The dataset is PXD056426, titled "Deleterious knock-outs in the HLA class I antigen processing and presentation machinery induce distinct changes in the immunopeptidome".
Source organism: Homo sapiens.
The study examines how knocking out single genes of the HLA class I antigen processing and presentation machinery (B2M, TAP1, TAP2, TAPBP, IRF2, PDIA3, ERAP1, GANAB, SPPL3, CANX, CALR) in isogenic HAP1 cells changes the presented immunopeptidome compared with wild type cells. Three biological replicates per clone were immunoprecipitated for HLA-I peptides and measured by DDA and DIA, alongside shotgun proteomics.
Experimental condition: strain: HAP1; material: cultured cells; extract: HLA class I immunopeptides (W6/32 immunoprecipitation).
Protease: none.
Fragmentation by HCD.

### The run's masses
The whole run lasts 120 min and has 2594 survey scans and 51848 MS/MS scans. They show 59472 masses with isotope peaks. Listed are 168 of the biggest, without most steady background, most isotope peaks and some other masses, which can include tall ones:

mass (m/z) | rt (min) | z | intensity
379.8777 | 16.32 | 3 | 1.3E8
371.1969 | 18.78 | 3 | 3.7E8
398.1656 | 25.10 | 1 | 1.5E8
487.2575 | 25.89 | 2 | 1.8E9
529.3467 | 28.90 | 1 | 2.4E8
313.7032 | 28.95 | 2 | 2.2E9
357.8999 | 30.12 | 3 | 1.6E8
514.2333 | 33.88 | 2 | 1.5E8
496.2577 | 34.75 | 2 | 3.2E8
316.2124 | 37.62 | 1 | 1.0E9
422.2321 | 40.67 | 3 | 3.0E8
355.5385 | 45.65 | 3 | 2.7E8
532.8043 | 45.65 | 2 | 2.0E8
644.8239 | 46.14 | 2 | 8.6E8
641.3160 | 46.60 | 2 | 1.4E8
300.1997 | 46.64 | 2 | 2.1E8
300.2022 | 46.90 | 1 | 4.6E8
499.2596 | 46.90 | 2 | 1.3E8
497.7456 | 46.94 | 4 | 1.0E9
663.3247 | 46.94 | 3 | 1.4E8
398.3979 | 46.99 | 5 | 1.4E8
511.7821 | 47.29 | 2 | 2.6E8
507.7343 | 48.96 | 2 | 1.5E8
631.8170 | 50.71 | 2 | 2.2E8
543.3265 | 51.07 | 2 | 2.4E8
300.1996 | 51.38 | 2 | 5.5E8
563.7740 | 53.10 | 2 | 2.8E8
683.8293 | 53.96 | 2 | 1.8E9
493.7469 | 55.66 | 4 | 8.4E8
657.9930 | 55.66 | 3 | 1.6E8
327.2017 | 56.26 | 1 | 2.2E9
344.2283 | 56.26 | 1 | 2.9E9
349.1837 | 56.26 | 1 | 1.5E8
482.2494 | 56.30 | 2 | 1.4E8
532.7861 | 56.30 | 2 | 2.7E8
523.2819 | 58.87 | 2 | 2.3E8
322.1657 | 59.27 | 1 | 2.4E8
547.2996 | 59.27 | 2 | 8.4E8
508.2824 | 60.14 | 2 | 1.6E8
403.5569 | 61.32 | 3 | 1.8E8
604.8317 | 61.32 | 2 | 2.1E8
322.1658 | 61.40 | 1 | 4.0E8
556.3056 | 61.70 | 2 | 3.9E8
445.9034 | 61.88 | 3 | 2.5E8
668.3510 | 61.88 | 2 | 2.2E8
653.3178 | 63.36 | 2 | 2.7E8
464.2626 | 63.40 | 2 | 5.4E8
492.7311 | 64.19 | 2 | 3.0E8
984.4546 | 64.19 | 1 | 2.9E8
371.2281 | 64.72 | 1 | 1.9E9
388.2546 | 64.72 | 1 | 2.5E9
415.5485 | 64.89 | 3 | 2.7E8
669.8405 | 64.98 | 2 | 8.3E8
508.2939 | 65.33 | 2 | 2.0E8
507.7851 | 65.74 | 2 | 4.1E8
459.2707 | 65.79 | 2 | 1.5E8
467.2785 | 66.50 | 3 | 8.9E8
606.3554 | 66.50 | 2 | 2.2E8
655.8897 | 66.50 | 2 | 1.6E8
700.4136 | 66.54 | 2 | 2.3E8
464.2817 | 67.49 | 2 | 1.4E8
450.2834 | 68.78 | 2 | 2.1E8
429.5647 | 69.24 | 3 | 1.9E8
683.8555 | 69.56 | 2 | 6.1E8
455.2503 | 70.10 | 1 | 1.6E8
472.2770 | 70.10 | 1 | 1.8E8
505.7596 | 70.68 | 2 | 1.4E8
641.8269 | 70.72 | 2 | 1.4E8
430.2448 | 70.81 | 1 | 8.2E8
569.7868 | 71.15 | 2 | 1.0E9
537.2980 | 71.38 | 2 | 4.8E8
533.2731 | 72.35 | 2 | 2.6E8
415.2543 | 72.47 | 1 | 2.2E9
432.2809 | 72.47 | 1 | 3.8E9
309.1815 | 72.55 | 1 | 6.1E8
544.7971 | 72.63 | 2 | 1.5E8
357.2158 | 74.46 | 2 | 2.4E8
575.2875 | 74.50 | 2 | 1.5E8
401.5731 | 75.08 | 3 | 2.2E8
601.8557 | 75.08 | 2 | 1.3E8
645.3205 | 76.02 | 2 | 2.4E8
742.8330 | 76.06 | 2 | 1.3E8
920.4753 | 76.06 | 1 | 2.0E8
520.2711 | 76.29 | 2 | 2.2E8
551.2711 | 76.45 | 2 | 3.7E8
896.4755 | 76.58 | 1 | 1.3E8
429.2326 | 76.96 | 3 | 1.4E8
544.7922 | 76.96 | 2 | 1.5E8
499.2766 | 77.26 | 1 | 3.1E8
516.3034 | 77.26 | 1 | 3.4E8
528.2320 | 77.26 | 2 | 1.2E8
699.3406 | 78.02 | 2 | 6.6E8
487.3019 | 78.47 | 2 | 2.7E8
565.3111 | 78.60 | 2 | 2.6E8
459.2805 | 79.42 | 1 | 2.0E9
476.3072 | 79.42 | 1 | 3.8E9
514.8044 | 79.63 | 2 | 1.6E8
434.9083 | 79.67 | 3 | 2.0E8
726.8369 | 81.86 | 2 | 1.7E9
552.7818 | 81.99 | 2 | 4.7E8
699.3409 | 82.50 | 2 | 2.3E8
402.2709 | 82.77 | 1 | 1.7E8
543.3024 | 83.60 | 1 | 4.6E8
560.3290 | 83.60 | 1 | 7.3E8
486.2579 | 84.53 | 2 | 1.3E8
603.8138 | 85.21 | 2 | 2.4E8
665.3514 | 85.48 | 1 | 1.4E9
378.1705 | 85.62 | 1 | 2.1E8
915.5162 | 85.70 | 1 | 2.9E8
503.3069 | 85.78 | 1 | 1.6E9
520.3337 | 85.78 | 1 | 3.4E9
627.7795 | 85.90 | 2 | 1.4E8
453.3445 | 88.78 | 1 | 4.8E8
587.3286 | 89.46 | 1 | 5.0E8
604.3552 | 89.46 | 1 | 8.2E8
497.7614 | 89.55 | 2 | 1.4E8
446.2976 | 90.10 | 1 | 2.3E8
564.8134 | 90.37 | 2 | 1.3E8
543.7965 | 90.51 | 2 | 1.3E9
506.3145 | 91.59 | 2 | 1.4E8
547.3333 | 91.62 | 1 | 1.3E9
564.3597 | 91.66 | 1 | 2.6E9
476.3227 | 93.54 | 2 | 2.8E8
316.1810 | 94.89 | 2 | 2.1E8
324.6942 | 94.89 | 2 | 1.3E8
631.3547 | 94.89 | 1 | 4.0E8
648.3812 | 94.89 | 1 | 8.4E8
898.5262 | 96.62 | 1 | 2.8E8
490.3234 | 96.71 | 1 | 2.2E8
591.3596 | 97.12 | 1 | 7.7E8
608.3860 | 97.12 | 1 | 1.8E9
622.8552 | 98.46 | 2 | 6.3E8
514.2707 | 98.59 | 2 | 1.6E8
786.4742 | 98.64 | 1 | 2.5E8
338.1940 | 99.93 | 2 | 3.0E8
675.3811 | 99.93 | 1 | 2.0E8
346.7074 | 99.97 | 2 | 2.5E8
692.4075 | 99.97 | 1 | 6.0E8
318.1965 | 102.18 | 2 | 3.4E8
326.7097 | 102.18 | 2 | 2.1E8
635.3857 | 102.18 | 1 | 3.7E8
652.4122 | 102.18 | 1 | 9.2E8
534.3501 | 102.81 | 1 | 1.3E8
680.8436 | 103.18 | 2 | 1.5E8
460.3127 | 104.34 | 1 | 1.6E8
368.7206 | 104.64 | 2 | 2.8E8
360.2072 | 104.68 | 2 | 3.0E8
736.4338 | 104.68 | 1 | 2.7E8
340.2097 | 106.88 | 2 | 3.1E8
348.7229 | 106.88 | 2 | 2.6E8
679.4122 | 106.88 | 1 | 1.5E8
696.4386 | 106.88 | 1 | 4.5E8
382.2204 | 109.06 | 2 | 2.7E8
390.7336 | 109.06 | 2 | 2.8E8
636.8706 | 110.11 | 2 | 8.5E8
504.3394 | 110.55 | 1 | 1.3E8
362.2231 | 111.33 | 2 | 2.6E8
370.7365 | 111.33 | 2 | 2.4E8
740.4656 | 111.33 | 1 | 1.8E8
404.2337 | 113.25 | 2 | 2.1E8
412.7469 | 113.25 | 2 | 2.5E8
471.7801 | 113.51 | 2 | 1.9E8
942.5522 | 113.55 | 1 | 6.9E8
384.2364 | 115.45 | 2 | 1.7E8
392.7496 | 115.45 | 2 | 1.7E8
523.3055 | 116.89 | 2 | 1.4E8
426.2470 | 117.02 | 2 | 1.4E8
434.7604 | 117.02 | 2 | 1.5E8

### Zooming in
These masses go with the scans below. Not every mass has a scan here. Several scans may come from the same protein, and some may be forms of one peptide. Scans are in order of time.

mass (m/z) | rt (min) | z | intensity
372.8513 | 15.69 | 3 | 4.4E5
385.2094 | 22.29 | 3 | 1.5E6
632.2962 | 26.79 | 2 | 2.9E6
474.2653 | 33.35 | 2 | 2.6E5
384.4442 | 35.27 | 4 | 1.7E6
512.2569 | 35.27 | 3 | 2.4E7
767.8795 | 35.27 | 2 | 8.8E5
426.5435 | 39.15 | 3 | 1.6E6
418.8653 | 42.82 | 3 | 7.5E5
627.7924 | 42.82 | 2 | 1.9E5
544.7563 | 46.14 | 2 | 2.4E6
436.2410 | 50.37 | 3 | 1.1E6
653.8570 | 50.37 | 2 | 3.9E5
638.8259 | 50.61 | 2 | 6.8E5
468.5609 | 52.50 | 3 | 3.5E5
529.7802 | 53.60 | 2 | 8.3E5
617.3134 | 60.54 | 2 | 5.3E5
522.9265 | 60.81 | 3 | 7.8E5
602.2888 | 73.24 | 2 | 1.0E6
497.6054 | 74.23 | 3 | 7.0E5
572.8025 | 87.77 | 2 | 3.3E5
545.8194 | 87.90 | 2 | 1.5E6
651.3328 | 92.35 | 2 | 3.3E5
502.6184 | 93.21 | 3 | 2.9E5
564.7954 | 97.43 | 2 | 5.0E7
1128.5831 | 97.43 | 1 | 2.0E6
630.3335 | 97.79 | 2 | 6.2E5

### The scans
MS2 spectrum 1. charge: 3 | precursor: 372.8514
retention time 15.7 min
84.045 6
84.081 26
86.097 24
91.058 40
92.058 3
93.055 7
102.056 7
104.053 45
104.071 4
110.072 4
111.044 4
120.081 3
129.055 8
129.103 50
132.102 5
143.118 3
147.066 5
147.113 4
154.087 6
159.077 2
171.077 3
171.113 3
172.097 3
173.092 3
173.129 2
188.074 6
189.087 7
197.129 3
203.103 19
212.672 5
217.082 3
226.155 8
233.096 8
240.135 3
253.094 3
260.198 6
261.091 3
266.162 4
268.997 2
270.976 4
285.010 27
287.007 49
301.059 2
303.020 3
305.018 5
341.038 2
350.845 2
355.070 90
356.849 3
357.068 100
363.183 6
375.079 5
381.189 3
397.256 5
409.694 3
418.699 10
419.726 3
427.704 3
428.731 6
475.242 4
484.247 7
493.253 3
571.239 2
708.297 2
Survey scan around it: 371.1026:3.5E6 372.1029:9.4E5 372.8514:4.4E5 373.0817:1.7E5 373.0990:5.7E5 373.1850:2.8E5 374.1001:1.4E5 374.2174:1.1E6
Ion assignments:
y1	132.102
y2	260.198
y3	397.256
y7²⁺	428.731
y8²⁺	493.253
b2	261.091
y7-H2O²⁺	419.726
y8-H2O²⁺	484.247
a2	233.096
immonium E-H2O	84.045
immonium K-NH3	84.081
immonium L/I	86.097
immonium E	102.056
immonium M	104.053
immonium H	110.072
Candidate: MESEKDHKL
ID confidence: 0.98
Protein: Probable ATP-dependent RNA helicase DDX17 (DDX17, Q92841)

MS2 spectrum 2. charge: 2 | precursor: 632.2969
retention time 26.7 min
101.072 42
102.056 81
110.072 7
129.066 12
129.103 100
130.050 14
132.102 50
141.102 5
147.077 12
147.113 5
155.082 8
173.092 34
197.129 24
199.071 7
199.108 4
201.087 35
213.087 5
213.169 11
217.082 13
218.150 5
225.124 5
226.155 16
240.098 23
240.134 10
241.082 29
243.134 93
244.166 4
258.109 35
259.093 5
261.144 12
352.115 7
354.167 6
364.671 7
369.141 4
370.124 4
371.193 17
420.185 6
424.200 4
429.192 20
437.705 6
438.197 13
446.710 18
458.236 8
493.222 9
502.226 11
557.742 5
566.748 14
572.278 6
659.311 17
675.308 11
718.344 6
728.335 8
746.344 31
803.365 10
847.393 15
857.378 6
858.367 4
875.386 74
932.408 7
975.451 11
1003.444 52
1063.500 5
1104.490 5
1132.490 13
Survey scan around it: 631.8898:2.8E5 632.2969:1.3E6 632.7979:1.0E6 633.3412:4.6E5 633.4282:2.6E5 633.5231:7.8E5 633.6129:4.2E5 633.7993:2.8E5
Ion assignments:
y1	132.102
y2	261.144
y9	1063.500
b2	201.087
b4	458.236
b5	572.278
b6	659.311
b7	746.344
b8	875.386
b8²⁺	438.197
b9	1003.444
b9²⁺	502.226
b10	1132.490
b10²⁺	566.748
y2-H2O	243.134
y3-H2O	371.193
b7-H2O	728.335
b7-H2O²⁺	364.671
b8-H2O	857.378
b8-NH3	858.367
b8-H2O²⁺	429.192
b9-H2O²⁺	493.222
b10-H2O²⁺	557.742
a2	173.092
a7	718.344
a8	847.393
a9	975.451
a10	1104.490
internal SE-H2O	199.071
internal SE	217.082
internal EQ-H2O	240.098
internal EQ	258.109
immonium Q	101.072
immonium E	102.056
Candidate: AETRNSSEQEL
ID confidence: 0.99
Protein: Endophilin-B1 (SH3GLB1, Q9Y371)

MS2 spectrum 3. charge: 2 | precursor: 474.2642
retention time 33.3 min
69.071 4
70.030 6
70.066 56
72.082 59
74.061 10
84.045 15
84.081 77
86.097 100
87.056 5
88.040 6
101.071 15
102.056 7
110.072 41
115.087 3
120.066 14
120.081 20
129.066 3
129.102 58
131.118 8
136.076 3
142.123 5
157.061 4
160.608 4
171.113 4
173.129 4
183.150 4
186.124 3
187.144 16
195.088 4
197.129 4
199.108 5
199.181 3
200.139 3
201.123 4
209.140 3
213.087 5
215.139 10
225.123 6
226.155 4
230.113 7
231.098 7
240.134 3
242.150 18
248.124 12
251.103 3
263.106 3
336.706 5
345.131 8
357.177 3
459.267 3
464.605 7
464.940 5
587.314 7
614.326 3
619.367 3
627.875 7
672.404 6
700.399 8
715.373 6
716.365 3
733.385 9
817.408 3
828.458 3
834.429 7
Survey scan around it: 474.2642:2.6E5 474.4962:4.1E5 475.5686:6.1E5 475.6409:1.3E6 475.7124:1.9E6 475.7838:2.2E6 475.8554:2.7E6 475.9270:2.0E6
Ion assignments: -
Candidate: no reliable match

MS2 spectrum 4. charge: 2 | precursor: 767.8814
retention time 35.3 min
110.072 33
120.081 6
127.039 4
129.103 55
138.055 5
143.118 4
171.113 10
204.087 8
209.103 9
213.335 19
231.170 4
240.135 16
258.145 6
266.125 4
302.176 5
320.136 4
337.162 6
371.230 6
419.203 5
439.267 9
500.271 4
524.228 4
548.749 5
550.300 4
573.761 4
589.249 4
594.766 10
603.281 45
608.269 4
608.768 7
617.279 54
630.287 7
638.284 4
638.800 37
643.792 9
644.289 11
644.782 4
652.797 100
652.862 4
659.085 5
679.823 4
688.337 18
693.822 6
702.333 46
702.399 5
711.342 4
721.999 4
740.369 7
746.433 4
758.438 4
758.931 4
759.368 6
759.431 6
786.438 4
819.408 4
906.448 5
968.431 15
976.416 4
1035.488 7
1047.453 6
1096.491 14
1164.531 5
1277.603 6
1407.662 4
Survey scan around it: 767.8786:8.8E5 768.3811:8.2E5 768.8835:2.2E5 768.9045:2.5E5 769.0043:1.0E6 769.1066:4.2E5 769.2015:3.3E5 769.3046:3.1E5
Ion assignments:
y2	231.170
y4	439.267
y7	819.408
y8	906.448
y9	1035.488
y10	1164.531
y11	1277.603
b2	258.145
b3	371.230
b4	500.271
b8	968.431
b9	1096.491
b9²⁺	548.749
b10²⁺	617.279
b11²⁺	652.797
b12²⁺	702.333
y5-NH3	550.300
y10-H2O²⁺	573.761
b2-H2O	240.135
b10-H2O²⁺	608.269
b10-NH3²⁺	608.768
b11-H2O²⁺	643.792
b11-NH3²⁺	644.289
b12-NH3²⁺	693.822
precursor-NH3²⁺	759.368
internal AV-CO	143.118
internal AV	171.113
internal HA	209.103
internal QH	266.125
internal QHA	337.162
immonium H	110.072
Candidate: KELEESHDQHAVL
ID confidence: 0.99
Protein: E3 ubiquitin-protein ligase HUWE1 (HUWE1, Q7Z6Z7)

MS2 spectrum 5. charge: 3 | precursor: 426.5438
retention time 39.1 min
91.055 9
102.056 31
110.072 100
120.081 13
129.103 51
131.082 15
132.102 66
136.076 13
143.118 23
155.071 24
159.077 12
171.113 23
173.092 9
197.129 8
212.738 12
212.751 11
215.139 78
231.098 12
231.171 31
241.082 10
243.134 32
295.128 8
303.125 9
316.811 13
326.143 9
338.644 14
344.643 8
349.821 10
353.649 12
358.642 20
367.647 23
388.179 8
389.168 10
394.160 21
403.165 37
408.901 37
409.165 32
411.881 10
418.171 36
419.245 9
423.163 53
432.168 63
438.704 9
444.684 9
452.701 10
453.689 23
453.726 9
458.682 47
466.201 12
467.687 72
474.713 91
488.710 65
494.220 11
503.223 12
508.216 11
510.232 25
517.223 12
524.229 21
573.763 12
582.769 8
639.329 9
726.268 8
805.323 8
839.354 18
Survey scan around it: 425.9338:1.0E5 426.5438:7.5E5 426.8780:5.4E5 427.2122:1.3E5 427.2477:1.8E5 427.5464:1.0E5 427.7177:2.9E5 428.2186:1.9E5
Compared with scan 4, this peptide measures about 257.14 Da lighter. The peaks in common include that scan's y2. Moved by the same mass, divided by the ion's charge: scan 4's b4 to 243.134 (b2 here), b9 to 839.354 (b7 here), b10²⁺ to 488.710 (b8²⁺ here), b11²⁺ to 524.229 (b9²⁺ here), b12²⁺ to 573.763 (b10²⁺ here).
Ion assignments:
y1	132.102
y2	231.171
y8²⁺	453.726
y10²⁺	582.769
b2	243.134
b7	839.354
b8²⁺	488.710
b9²⁺	524.229
b10²⁺	573.763
a2	215.139
immonium E	102.056
immonium H	110.072
Candidate: LEESHDQHAVL
ID confidence: 0.99
Protein: E3 ubiquitin-protein ligase HUWE1 (HUWE1, Q7Z6Z7)

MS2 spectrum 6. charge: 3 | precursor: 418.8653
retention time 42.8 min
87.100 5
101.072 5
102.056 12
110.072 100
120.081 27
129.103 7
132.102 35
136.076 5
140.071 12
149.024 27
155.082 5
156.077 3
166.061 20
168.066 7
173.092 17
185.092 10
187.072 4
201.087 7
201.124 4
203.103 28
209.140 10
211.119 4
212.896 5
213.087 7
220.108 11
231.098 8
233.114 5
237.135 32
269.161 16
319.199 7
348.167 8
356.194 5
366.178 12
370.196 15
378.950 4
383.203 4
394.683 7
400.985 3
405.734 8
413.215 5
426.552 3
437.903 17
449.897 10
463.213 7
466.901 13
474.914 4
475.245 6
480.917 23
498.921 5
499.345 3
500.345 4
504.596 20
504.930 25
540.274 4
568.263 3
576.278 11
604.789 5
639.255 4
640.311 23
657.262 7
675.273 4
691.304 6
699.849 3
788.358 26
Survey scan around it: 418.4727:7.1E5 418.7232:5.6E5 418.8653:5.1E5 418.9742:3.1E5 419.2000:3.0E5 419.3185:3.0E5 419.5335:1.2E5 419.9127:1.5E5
Ion assignments:
y1	132.102
y2	269.161
y3	356.194
y4	413.215
y5	576.278
y6	691.304
y7	788.358
y7²⁺	394.683
y8²⁺	463.213
b2	231.098
y10-H2O²⁺	568.263
b2-H2O	213.087
a2	203.103
internal EVH-H2O	348.167
internal EVH	366.178
internal PDYGSH	657.262
immonium E	102.056
immonium H	110.072
immonium Y	136.076
Candidate: TEVHPDYGSHI
ID confidence: 0.99
Protein: Catalase (CAT, P04040)

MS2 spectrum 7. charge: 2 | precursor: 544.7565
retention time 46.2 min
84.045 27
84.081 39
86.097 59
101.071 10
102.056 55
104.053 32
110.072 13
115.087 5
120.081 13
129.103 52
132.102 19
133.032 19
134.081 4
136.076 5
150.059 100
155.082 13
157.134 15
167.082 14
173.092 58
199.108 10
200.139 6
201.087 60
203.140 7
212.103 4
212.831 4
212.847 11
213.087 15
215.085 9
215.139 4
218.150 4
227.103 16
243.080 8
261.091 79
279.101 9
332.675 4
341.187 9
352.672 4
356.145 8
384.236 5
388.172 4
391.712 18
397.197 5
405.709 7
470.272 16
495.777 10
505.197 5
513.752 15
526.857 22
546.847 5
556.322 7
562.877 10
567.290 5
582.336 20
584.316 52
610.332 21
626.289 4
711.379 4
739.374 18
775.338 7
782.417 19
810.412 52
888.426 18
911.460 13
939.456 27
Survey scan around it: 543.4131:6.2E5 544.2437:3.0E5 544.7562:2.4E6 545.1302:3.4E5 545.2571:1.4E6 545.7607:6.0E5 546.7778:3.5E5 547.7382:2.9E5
Ion assignments:
y1	150.059
y2	279.101
y4	505.197
y6	775.338
y6²⁺	388.172
y7	888.426
b2	201.087
b4	470.272
b5	584.316
b6²⁺	341.187
b7	810.412
b7²⁺	405.709
b8	939.456
y2-H2O	261.091
b5-NH3	567.290
b6-NH3²⁺	332.675
b7-NH3²⁺	397.197
a2	173.092
a5	556.322
a7	782.417
a8	911.460
internal PE-CO	199.108
internal NP	212.103
internal PE	227.103
internal PEE	356.145
internal LRN	384.236
immonium E-H2O	84.045
immonium L/I	86.097
immonium E	102.056
immonium M	104.053
Candidate: AELRNPEEM
ID confidence: 0.99
Protein: Tubulin-specific chaperone D (TBCD, Q9BTW9)

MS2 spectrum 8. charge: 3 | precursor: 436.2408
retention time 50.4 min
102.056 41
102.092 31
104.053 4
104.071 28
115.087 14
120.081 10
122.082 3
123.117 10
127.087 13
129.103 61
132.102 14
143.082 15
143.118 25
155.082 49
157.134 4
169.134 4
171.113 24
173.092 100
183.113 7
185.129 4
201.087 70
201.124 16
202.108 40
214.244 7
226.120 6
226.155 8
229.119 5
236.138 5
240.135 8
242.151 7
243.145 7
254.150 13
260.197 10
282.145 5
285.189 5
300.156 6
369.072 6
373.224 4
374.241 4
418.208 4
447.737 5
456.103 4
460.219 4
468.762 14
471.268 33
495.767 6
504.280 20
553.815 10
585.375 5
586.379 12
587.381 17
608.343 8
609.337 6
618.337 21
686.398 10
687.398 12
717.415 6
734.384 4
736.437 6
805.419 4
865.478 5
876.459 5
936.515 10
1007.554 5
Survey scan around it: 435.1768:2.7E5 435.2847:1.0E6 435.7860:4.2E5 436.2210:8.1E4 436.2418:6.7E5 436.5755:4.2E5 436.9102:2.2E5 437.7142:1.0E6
Ion assignments:
y1	132.102
y2	260.197
y3	374.241
y5	608.343
y6	736.437
y7	865.478
y8	936.515
y8²⁺	468.762
y9	1007.554
y9²⁺	504.280
y10²⁺	553.815
y11²⁺	618.337
b2	201.087
b3	300.156
y9-NH3²⁺	495.767
y11-H2O²⁺	609.337
b3-H2O	282.145
a2	173.092
internal VAA	242.151
immonium E	102.056
immonium F	120.081
Candidate: AEVAAEKSFNKL
ID confidence: 0.99
Protein: Pre-mRNA-splicing factor RBM22 (RBM22, Q9NW64)

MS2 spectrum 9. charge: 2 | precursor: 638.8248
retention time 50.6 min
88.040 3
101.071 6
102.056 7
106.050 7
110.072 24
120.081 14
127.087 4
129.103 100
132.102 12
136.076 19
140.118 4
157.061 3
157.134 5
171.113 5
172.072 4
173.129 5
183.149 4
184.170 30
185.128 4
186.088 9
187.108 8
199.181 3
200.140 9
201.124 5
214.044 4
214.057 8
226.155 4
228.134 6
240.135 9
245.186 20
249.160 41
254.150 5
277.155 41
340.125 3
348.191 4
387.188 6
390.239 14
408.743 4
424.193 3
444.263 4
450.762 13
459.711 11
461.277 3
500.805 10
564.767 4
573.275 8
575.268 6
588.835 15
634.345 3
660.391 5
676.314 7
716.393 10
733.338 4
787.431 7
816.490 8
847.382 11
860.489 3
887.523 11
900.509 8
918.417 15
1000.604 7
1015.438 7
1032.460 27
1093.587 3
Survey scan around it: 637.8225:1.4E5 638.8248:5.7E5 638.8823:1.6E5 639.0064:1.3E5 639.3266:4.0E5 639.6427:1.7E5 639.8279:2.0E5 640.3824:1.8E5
Ion assignments:
y1	132.102
y2	245.186
b3	387.188
b5	575.268
b6	676.314
b7	733.338
b8	847.382
b8²⁺	424.193
b9	918.417
b9²⁺	459.711
b10	1032.460
b11²⁺	573.275
b2-H2O	240.135
b10-NH3	1015.438
b11-NH3²⁺	564.767
immonium E	102.056
Candidate: KEESTTGNANLL
ID confidence: 0.99
Protein: Nucleolar protein 8 (NOL8, Q76FK4)

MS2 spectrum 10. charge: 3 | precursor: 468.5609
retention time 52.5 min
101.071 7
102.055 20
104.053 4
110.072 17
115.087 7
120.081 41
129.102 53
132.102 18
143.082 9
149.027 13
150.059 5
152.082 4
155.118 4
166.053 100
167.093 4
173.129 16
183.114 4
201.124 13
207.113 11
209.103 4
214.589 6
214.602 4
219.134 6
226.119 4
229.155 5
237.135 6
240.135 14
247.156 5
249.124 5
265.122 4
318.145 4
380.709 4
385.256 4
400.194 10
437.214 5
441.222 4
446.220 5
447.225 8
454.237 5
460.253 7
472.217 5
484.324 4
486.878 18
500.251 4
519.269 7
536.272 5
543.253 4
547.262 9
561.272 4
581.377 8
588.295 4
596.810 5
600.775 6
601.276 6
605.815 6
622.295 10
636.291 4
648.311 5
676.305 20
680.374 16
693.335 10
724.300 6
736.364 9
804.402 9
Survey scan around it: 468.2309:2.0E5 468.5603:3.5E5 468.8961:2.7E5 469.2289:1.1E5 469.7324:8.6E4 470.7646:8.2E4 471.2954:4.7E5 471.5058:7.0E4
Ion assignments:
y1	166.053
y2	265.122
b3	400.194
b4	547.262
b5	676.305
b6	804.402
b7²⁺	446.220
y2-CH4SO	201.124
y5-CH4SO	536.272
b7-H2O²⁺	437.214
b9-H2O²⁺	561.272
a4	519.269
a5	648.311
precursor-CH4SO³⁺	447.225
immonium E	102.055
immonium M	104.053
immonium F	120.081
Candidate: RENFEKSFTVM[Oxidation]
ID confidence: 0.99
Protein: Endoribonuclease LACTB2 (LACTB2, Q53H82)

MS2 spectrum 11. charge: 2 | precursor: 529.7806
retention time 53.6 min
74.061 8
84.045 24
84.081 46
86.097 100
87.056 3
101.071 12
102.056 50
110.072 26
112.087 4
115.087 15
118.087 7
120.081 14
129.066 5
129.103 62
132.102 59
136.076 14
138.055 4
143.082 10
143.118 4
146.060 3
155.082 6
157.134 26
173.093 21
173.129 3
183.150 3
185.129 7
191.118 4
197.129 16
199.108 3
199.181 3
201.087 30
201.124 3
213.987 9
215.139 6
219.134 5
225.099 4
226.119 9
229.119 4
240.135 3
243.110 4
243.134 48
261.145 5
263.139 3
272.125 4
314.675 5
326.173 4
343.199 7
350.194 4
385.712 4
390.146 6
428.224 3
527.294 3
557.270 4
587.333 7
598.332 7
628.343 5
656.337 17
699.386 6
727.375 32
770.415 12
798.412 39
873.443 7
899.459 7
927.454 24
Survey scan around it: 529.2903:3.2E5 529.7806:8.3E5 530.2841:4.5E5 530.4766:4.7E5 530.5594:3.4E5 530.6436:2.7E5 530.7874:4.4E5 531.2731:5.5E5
Ion assignments:
y1	132.102
y2	261.145
b2	201.087
b3	272.125
b4	428.224
b5	557.270
b6	656.337
b7	727.375
b8	798.412
b9	927.454
y2-H2O	243.134
a2	173.093
a6	628.343
a8	770.415
a9	899.459
internal AA-CO	115.087
internal AA	143.082
internal EV-CO	201.124
internal EV	229.119
immonium E-H2O	84.045
immonium L/I	86.097
immonium E	102.056
immonium R-NH3	112.087
Candidate: AEAREVAAEL
ID confidence: 0.99
Protein: Valine--tRNA ligase, mitochondrial (VARS2, Q5ST30)

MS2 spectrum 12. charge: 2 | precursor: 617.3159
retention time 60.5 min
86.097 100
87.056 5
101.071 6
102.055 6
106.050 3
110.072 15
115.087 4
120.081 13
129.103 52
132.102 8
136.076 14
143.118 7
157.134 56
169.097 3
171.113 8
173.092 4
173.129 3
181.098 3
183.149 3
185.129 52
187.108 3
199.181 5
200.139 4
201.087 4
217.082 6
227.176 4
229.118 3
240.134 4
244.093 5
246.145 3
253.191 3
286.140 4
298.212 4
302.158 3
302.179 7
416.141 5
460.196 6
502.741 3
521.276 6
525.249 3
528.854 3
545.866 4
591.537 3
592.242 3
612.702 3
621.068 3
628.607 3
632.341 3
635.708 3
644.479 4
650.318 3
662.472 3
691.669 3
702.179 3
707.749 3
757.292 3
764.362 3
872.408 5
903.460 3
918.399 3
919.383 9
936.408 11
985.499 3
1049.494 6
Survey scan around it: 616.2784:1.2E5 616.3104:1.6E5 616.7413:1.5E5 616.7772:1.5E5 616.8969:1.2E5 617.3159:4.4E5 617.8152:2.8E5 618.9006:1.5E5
Ion assignments:
y1	132.102
y2	246.145
y4	521.276
y5	650.318
y6	764.362
y8	936.408
y9	1049.494
y9²⁺	525.249
b2	185.129
b3	298.212
y2-NH3	229.118
y8-CH4SO	872.408
y8-H2O	918.399
y8-NH3	919.383
y8-NH3²⁺	460.196
y9-CH4SO	985.499
a2	157.134
internal LG-CO	143.118
internal LG	171.113
internal LL-CO	199.181
internal LL	227.176
internal NE	244.093
internal LGD	286.140
internal GDNE	416.141
immonium L/I	86.097
immonium N	87.056
immonium E	102.055
Candidate: ALLGDNEKM[Oxidation]NL
ID confidence: 0.99
Protein: Phosphatidylinositol 3-kinase catalytic subunit type 3 (PIK3C3, Q8NEB9)

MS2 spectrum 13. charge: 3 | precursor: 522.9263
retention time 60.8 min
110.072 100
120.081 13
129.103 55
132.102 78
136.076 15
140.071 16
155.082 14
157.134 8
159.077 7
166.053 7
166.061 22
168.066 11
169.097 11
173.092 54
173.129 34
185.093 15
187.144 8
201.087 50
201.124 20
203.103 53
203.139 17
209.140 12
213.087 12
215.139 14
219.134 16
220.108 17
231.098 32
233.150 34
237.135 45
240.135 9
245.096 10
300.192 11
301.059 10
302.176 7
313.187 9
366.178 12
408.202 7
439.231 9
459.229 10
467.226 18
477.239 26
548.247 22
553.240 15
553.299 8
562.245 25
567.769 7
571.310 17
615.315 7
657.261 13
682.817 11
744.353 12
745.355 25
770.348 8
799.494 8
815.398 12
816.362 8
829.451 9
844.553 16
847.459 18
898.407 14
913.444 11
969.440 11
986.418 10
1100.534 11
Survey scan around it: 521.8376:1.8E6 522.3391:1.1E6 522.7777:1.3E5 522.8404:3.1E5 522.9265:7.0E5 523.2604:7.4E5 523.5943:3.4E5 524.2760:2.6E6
Compared with scan 6, the neutral mass is about 312.18 Da heavier. Shared peaks include that scan's b2 and y1. Shifted by that mass: that scan's y7 to 1100.534 (y10 here).
Ion assignments:
y1	132.102
y2	203.139
y10	1100.534
b2	231.098
b4	467.226
b9	986.418
b10²⁺	562.245
b12²⁺	682.817
y3-H2O	313.187
b2-H2O	213.087
b10-H2O²⁺	553.240
a2	203.103
a4	439.231
internal EVH	366.178
internal PDYGSH	657.261
immonium H	110.072
immonium Y	136.076
Candidate: TEVHPDYGSHIQAL
ID confidence: 0.90
Protein: Catalase (CAT, P04040)

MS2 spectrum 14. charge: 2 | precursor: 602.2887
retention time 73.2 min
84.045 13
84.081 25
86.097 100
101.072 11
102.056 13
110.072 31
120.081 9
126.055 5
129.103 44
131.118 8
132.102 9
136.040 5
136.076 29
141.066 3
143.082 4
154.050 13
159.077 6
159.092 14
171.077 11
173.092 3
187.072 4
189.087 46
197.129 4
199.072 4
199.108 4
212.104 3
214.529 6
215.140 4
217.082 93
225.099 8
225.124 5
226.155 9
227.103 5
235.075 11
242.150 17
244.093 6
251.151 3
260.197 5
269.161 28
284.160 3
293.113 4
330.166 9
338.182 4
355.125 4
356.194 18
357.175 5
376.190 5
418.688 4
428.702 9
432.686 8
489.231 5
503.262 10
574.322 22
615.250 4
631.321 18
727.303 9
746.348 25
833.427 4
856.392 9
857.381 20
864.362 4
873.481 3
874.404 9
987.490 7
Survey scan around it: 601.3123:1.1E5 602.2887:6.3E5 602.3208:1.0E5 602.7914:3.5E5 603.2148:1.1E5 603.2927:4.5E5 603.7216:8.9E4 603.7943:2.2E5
Ion assignments:
y1	132.102
y2	269.161
y3	356.194
y4	503.262
y6	631.321
y7	746.348
y8	874.404
y9	987.490
b2	217.082
b3	330.166
y2-H2O	251.151
y3-H2O	338.182
y8-H2O	856.392
y8-NH3	857.381
y8-H2O²⁺	428.702
b2-H2O	199.072
a2	189.087
internal SH	225.099
internal IQ	242.150
internal QD	244.093
internal IQD	357.175
immonium E-H2O	84.045
immonium L/I	86.097
immonium Q	101.072
immonium E	102.056
immonium H	110.072
immonium F	120.081
Candidate: SEIQDGAFSHL
ID confidence: 0.99
Protein: Leucine-rich repeat LGI family member 3 (LGI3, Q8N145)

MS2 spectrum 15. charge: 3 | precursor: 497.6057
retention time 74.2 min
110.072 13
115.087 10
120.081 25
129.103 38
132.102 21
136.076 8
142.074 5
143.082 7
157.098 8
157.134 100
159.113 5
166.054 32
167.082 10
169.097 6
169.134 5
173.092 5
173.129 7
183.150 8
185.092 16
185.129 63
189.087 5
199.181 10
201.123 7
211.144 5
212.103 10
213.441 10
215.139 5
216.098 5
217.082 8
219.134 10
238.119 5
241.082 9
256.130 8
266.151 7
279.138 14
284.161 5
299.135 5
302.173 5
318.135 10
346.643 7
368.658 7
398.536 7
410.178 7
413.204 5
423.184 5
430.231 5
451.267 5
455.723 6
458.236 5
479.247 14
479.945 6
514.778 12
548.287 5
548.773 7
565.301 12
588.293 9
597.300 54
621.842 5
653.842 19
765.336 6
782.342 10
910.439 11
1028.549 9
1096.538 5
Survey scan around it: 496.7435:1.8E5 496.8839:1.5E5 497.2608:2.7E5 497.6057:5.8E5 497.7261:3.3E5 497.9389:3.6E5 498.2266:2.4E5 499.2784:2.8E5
Ion assignments:
y1	166.054
y2	279.138
y3	410.178
y6	782.342
y7	910.439
y7²⁺	455.723
y9	1096.538
y9²⁺	548.773
y10²⁺	597.300
y10³⁺	398.536
y11²⁺	653.842
b2	185.129
y2-CH4SO	215.139
y10-CH4SO²⁺	565.301
y10-H2O²⁺	588.293
y11-CH4SO²⁺	621.842
a2	157.134
internal PS-CO	157.098
internal PS-H2O	167.082
internal LP-CO	183.150
internal PS	185.092
internal LP	211.144
internal PSV-H2O	266.151
internal PSV	284.161
Candidate: ALLPSVKEDKMLM[Oxidation]
ID confidence: 0.99
Protein: Exostosin-like 2 (EXTL2, Q9UBQ6)

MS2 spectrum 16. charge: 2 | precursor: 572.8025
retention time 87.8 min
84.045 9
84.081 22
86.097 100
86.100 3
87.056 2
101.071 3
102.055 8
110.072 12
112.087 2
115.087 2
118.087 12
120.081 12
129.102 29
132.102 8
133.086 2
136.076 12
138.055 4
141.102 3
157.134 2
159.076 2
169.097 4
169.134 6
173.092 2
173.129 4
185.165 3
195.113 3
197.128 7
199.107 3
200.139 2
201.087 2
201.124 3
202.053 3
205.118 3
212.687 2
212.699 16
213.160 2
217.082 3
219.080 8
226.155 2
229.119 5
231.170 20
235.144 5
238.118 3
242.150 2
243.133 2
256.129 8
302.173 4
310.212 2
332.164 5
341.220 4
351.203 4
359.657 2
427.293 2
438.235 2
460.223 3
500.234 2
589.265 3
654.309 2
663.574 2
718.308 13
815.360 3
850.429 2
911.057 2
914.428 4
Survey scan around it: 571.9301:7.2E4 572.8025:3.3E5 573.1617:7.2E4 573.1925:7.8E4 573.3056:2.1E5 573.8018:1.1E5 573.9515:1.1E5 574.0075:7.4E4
Ion assignments:
y1	118.087
y2	231.170
y4	427.293
b2	219.080
b3	332.164
b4	460.223
b5	589.265
b6	718.308
b7	815.360
b8	914.428
y2-H2O	213.160
b6-CH4SO	654.309
b8-CH4SO	850.429
internal PVI	310.212
internal LQEE	500.234
immonium E-H2O	84.045
immonium L/I	86.097
immonium Q	101.071
immonium E	102.055
Candidate: AM[Oxidation]LQEEPVIV
ID confidence: 0.99
Protein: Transport and Golgi organization protein 1 homolog (MIA3, Q5JRA6)

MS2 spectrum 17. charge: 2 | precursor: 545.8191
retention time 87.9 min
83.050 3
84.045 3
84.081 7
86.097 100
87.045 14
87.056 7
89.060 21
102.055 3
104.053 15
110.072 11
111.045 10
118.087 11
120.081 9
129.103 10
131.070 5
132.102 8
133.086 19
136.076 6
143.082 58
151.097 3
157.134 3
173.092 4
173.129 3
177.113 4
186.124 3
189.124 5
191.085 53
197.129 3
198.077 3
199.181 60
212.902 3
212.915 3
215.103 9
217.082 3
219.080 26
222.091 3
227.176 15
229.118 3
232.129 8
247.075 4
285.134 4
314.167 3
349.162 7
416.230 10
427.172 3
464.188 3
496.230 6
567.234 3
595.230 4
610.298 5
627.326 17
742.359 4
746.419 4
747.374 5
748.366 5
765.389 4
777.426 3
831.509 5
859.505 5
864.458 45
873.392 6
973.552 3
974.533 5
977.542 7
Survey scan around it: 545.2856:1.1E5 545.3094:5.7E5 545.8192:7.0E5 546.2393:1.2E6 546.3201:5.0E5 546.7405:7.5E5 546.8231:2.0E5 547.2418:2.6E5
Ion assignments:
y1	118.087
y2	232.129
y6	777.426
y7	864.458
y8	977.542
b2	227.176
b6	746.419
b7	859.505
b8	973.552
y2-NH3	215.103
a2	199.181
a7	831.509
immonium E-H2O	84.045
immonium L/I	86.097
immonium N	87.056
immonium E	102.055
immonium F	120.081
Candidate: LLSERFINV
ID confidence: 0.99
Protein: BRCA2 and CDKN1A-interacting protein (BCCIP, Q9P287)

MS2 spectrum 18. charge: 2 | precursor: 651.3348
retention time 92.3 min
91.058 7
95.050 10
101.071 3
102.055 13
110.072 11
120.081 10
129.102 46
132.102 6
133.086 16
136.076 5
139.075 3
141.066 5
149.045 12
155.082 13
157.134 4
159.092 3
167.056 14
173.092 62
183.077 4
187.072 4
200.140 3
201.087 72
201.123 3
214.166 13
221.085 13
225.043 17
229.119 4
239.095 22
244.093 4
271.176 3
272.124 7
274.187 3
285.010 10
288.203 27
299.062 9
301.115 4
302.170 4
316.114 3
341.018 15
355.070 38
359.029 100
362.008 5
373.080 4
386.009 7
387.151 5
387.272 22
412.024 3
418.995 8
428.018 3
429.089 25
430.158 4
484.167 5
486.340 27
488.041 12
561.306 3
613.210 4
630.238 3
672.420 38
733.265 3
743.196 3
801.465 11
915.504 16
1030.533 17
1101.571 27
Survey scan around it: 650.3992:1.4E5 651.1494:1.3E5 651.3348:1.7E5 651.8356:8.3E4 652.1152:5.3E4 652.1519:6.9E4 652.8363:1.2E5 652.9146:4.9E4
Ion assignments:
y1	132.102
y2	288.203
y3	387.272
y4	486.340
y5	672.420
y6	801.465
y7	915.504
y8	1030.533
y9	1101.571
b2	201.087
b3	272.124
b4	387.151
b6	630.238
y2-NH3	271.176
b2-H2O	183.077
b5-NH3	484.167
b6-NH3	613.210
a2	173.092
internal AD	187.072
internal NE	244.093
internal ADN	301.115
internal EAD	316.114
internal EADN	430.158
immonium E	102.055
immonium W	159.092
Candidate: AEADNEWVVRL
ID confidence: 0.90
Protein: Serine/threonine-protein kinase LATS1 (LATS1, O95835)

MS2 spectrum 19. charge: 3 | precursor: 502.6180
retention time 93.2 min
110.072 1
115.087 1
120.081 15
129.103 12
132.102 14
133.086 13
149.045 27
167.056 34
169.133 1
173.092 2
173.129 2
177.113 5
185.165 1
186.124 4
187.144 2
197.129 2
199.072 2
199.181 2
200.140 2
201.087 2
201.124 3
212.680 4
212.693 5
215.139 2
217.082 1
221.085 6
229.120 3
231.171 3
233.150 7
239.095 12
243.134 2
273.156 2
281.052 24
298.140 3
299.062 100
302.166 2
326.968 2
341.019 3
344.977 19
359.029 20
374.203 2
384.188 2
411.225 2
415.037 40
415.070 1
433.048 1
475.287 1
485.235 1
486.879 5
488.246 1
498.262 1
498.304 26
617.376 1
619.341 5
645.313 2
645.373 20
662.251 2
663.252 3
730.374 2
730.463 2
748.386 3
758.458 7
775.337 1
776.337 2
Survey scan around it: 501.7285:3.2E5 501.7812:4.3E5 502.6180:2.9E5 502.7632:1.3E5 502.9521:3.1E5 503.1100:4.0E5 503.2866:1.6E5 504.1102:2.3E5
Ion assignments:
y1	132.102
y4	475.287
y6	619.341
y7	748.386
b4	498.304
b5	645.373
b6	758.458
y2-NH3	229.120
y7-H2O	730.374
a5	617.376
a6	730.463
immonium F	120.081
Candidate: RLIDFLESGKTNL
ID confidence: 0.99
Protein: Probable ATP-dependent RNA helicase DDX17 (DDX17, Q92841)

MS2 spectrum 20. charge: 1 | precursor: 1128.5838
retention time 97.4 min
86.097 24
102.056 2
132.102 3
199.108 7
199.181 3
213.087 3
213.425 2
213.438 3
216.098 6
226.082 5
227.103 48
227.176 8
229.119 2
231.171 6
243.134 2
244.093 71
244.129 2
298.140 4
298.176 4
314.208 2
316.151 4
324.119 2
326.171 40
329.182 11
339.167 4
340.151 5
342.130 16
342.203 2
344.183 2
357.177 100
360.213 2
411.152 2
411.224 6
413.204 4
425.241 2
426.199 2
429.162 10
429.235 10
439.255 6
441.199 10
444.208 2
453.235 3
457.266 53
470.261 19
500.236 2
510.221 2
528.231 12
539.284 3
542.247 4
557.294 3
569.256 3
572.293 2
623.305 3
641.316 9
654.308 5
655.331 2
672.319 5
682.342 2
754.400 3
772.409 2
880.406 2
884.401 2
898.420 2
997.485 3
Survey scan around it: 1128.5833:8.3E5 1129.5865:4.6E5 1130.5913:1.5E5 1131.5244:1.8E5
Ion assignments:
y1	132.102
y2	231.171
y3	360.213
y4	457.266
y5	572.293
y7	772.409
b2	244.093
b3	357.177
b4	470.261
b5	557.294
b6	672.319
b8	898.420
b9	997.485
y3-H2O	342.203
y4-H2O	439.255
y6-H2O	641.316
y7-H2O	754.400
b5-H2O	539.284
b6-H2O	654.308
b8-H2O	880.406
a2	216.098
a3	329.182
internal PE-CO	199.108
internal IL-CO	199.181
internal DP	213.087
internal PE	227.103
internal IL	227.176
internal EV	229.119
internal EI	243.134
internal LSD-H2O	298.140
internal ILS	314.208
internal LSD	316.151
internal DPE-H2O	324.119
internal PEV	326.171
internal DPE	342.130
internal LSDP	413.204
internal SDPE	429.162
internal ILSD	429.235
internal DPEV	441.199
immonium L/I	86.097
immonium E	102.056
Candidate: NEILSDPEVL
ID confidence: 0.99
Protein: Hsc70-interacting protein (ST13, P50502)

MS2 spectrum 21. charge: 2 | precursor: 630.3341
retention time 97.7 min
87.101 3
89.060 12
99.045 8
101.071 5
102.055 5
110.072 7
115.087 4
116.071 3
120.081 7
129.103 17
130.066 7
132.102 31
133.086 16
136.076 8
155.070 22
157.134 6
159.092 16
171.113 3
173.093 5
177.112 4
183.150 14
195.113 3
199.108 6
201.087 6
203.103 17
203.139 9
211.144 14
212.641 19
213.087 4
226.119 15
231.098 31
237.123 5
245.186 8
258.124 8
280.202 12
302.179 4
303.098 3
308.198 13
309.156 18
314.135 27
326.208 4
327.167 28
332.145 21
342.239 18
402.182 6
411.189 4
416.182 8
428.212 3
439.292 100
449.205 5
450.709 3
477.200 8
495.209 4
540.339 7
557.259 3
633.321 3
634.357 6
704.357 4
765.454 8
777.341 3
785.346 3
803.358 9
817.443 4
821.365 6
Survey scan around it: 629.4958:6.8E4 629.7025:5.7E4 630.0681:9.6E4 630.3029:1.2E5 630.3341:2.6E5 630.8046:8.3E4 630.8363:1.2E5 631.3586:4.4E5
Ion assignments:
y1	132.102
y2	245.186
y3	342.239
y4	439.292
y5	540.339
y7	765.454
b2	231.098
b3	332.145
b4	495.209
b7	821.365
b2-H2O	213.087
b3-H2O	314.135
b4-H2O	477.200
b7-H2O	803.358
a2	203.103
internal TP-CO	171.113
internal PI-CO	183.150
internal PP	195.113
internal TP	199.108
internal PI	211.144
internal PQ	226.119
internal PPI	308.198
internal PQT-H2O	309.156
internal PQT	327.167
internal PQTPPI	634.357
immonium Q	101.071
immonium E	102.055
immonium Y	136.076
Candidate: TETYPQTPPIL
ID confidence: 0.99
Protein: RWD domain-containing protein 4 (RWDD4, Q6NW29)

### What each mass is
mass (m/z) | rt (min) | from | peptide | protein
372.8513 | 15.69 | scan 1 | MESEKDHKL | DDX17
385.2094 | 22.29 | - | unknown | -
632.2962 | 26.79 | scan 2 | AETRNSSEQEL | SH3GLB1
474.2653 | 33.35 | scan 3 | unknown | -
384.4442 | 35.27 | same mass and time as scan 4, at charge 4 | KELEESHDQHAVL | HUWE1
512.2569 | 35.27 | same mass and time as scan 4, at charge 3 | KELEESHDQHAVL | HUWE1
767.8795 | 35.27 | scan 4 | KELEESHDQHAVL | HUWE1
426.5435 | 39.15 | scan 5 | LEESHDQHAVL | HUWE1
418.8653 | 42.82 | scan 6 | TEVHPDYGSHI | CAT
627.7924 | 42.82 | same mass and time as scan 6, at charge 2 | TEVHPDYGSHI | CAT
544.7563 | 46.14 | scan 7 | AELRNPEEM | TBCD
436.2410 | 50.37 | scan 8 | AEVAAEKSFNKL | RBM22
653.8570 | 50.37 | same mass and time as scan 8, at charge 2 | AEVAAEKSFNKL | RBM22
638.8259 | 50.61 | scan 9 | KEESTTGNANLL | NOL8
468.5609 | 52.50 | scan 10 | RENFEKSFTVM[Oxidation] | LACTB2
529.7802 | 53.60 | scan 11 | AEAREVAAEL | VARS2
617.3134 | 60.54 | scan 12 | ALLGDNEKM[Oxidation]NL | PIK3C3
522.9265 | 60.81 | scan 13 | TEVHPDYGSHIQAL | CAT
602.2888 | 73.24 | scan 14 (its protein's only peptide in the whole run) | SEIQDGAFSHL | LGI3 (rests on one peptide)
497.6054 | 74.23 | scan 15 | ALLPSVKEDKMLM[Oxidation] | EXTL2
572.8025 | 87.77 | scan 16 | AM[Oxidation]LQEEPVIV | MIA3
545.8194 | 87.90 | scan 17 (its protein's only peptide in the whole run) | LLSERFINV | BCCIP (rests on one peptide)
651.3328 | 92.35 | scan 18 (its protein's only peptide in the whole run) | AEADNEWVVRL | LATS1 (rests on one peptide)
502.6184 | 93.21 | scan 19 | RLIDFLESGKTNL | DDX17
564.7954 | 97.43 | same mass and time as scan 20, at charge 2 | NEILSDPEVL | ST13
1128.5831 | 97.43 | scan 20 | NEILSDPEVL | ST13
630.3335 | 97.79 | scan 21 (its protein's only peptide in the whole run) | TETYPQTPPIL | RWDD4 (rests on one peptide)

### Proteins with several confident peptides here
- Scans 1 and 19: 2 peptides of Probable ATP-dependent RNA helicase DDX17 (DDX17, Q92841). These scans cover residues 304-316 and 398-406 of its 729 residues.
- Scans 4 and 5: 2 peptides of E3 ubiquitin-protein ligase HUWE1 (HUWE1, Q7Z6Z7). These scans cover residues 3865-3877 of its 4374 residues.
- Scans 6 and 13: 2 peptides of Catalase (CAT, P04040). These scans cover residues 483-496 of its 527 residues.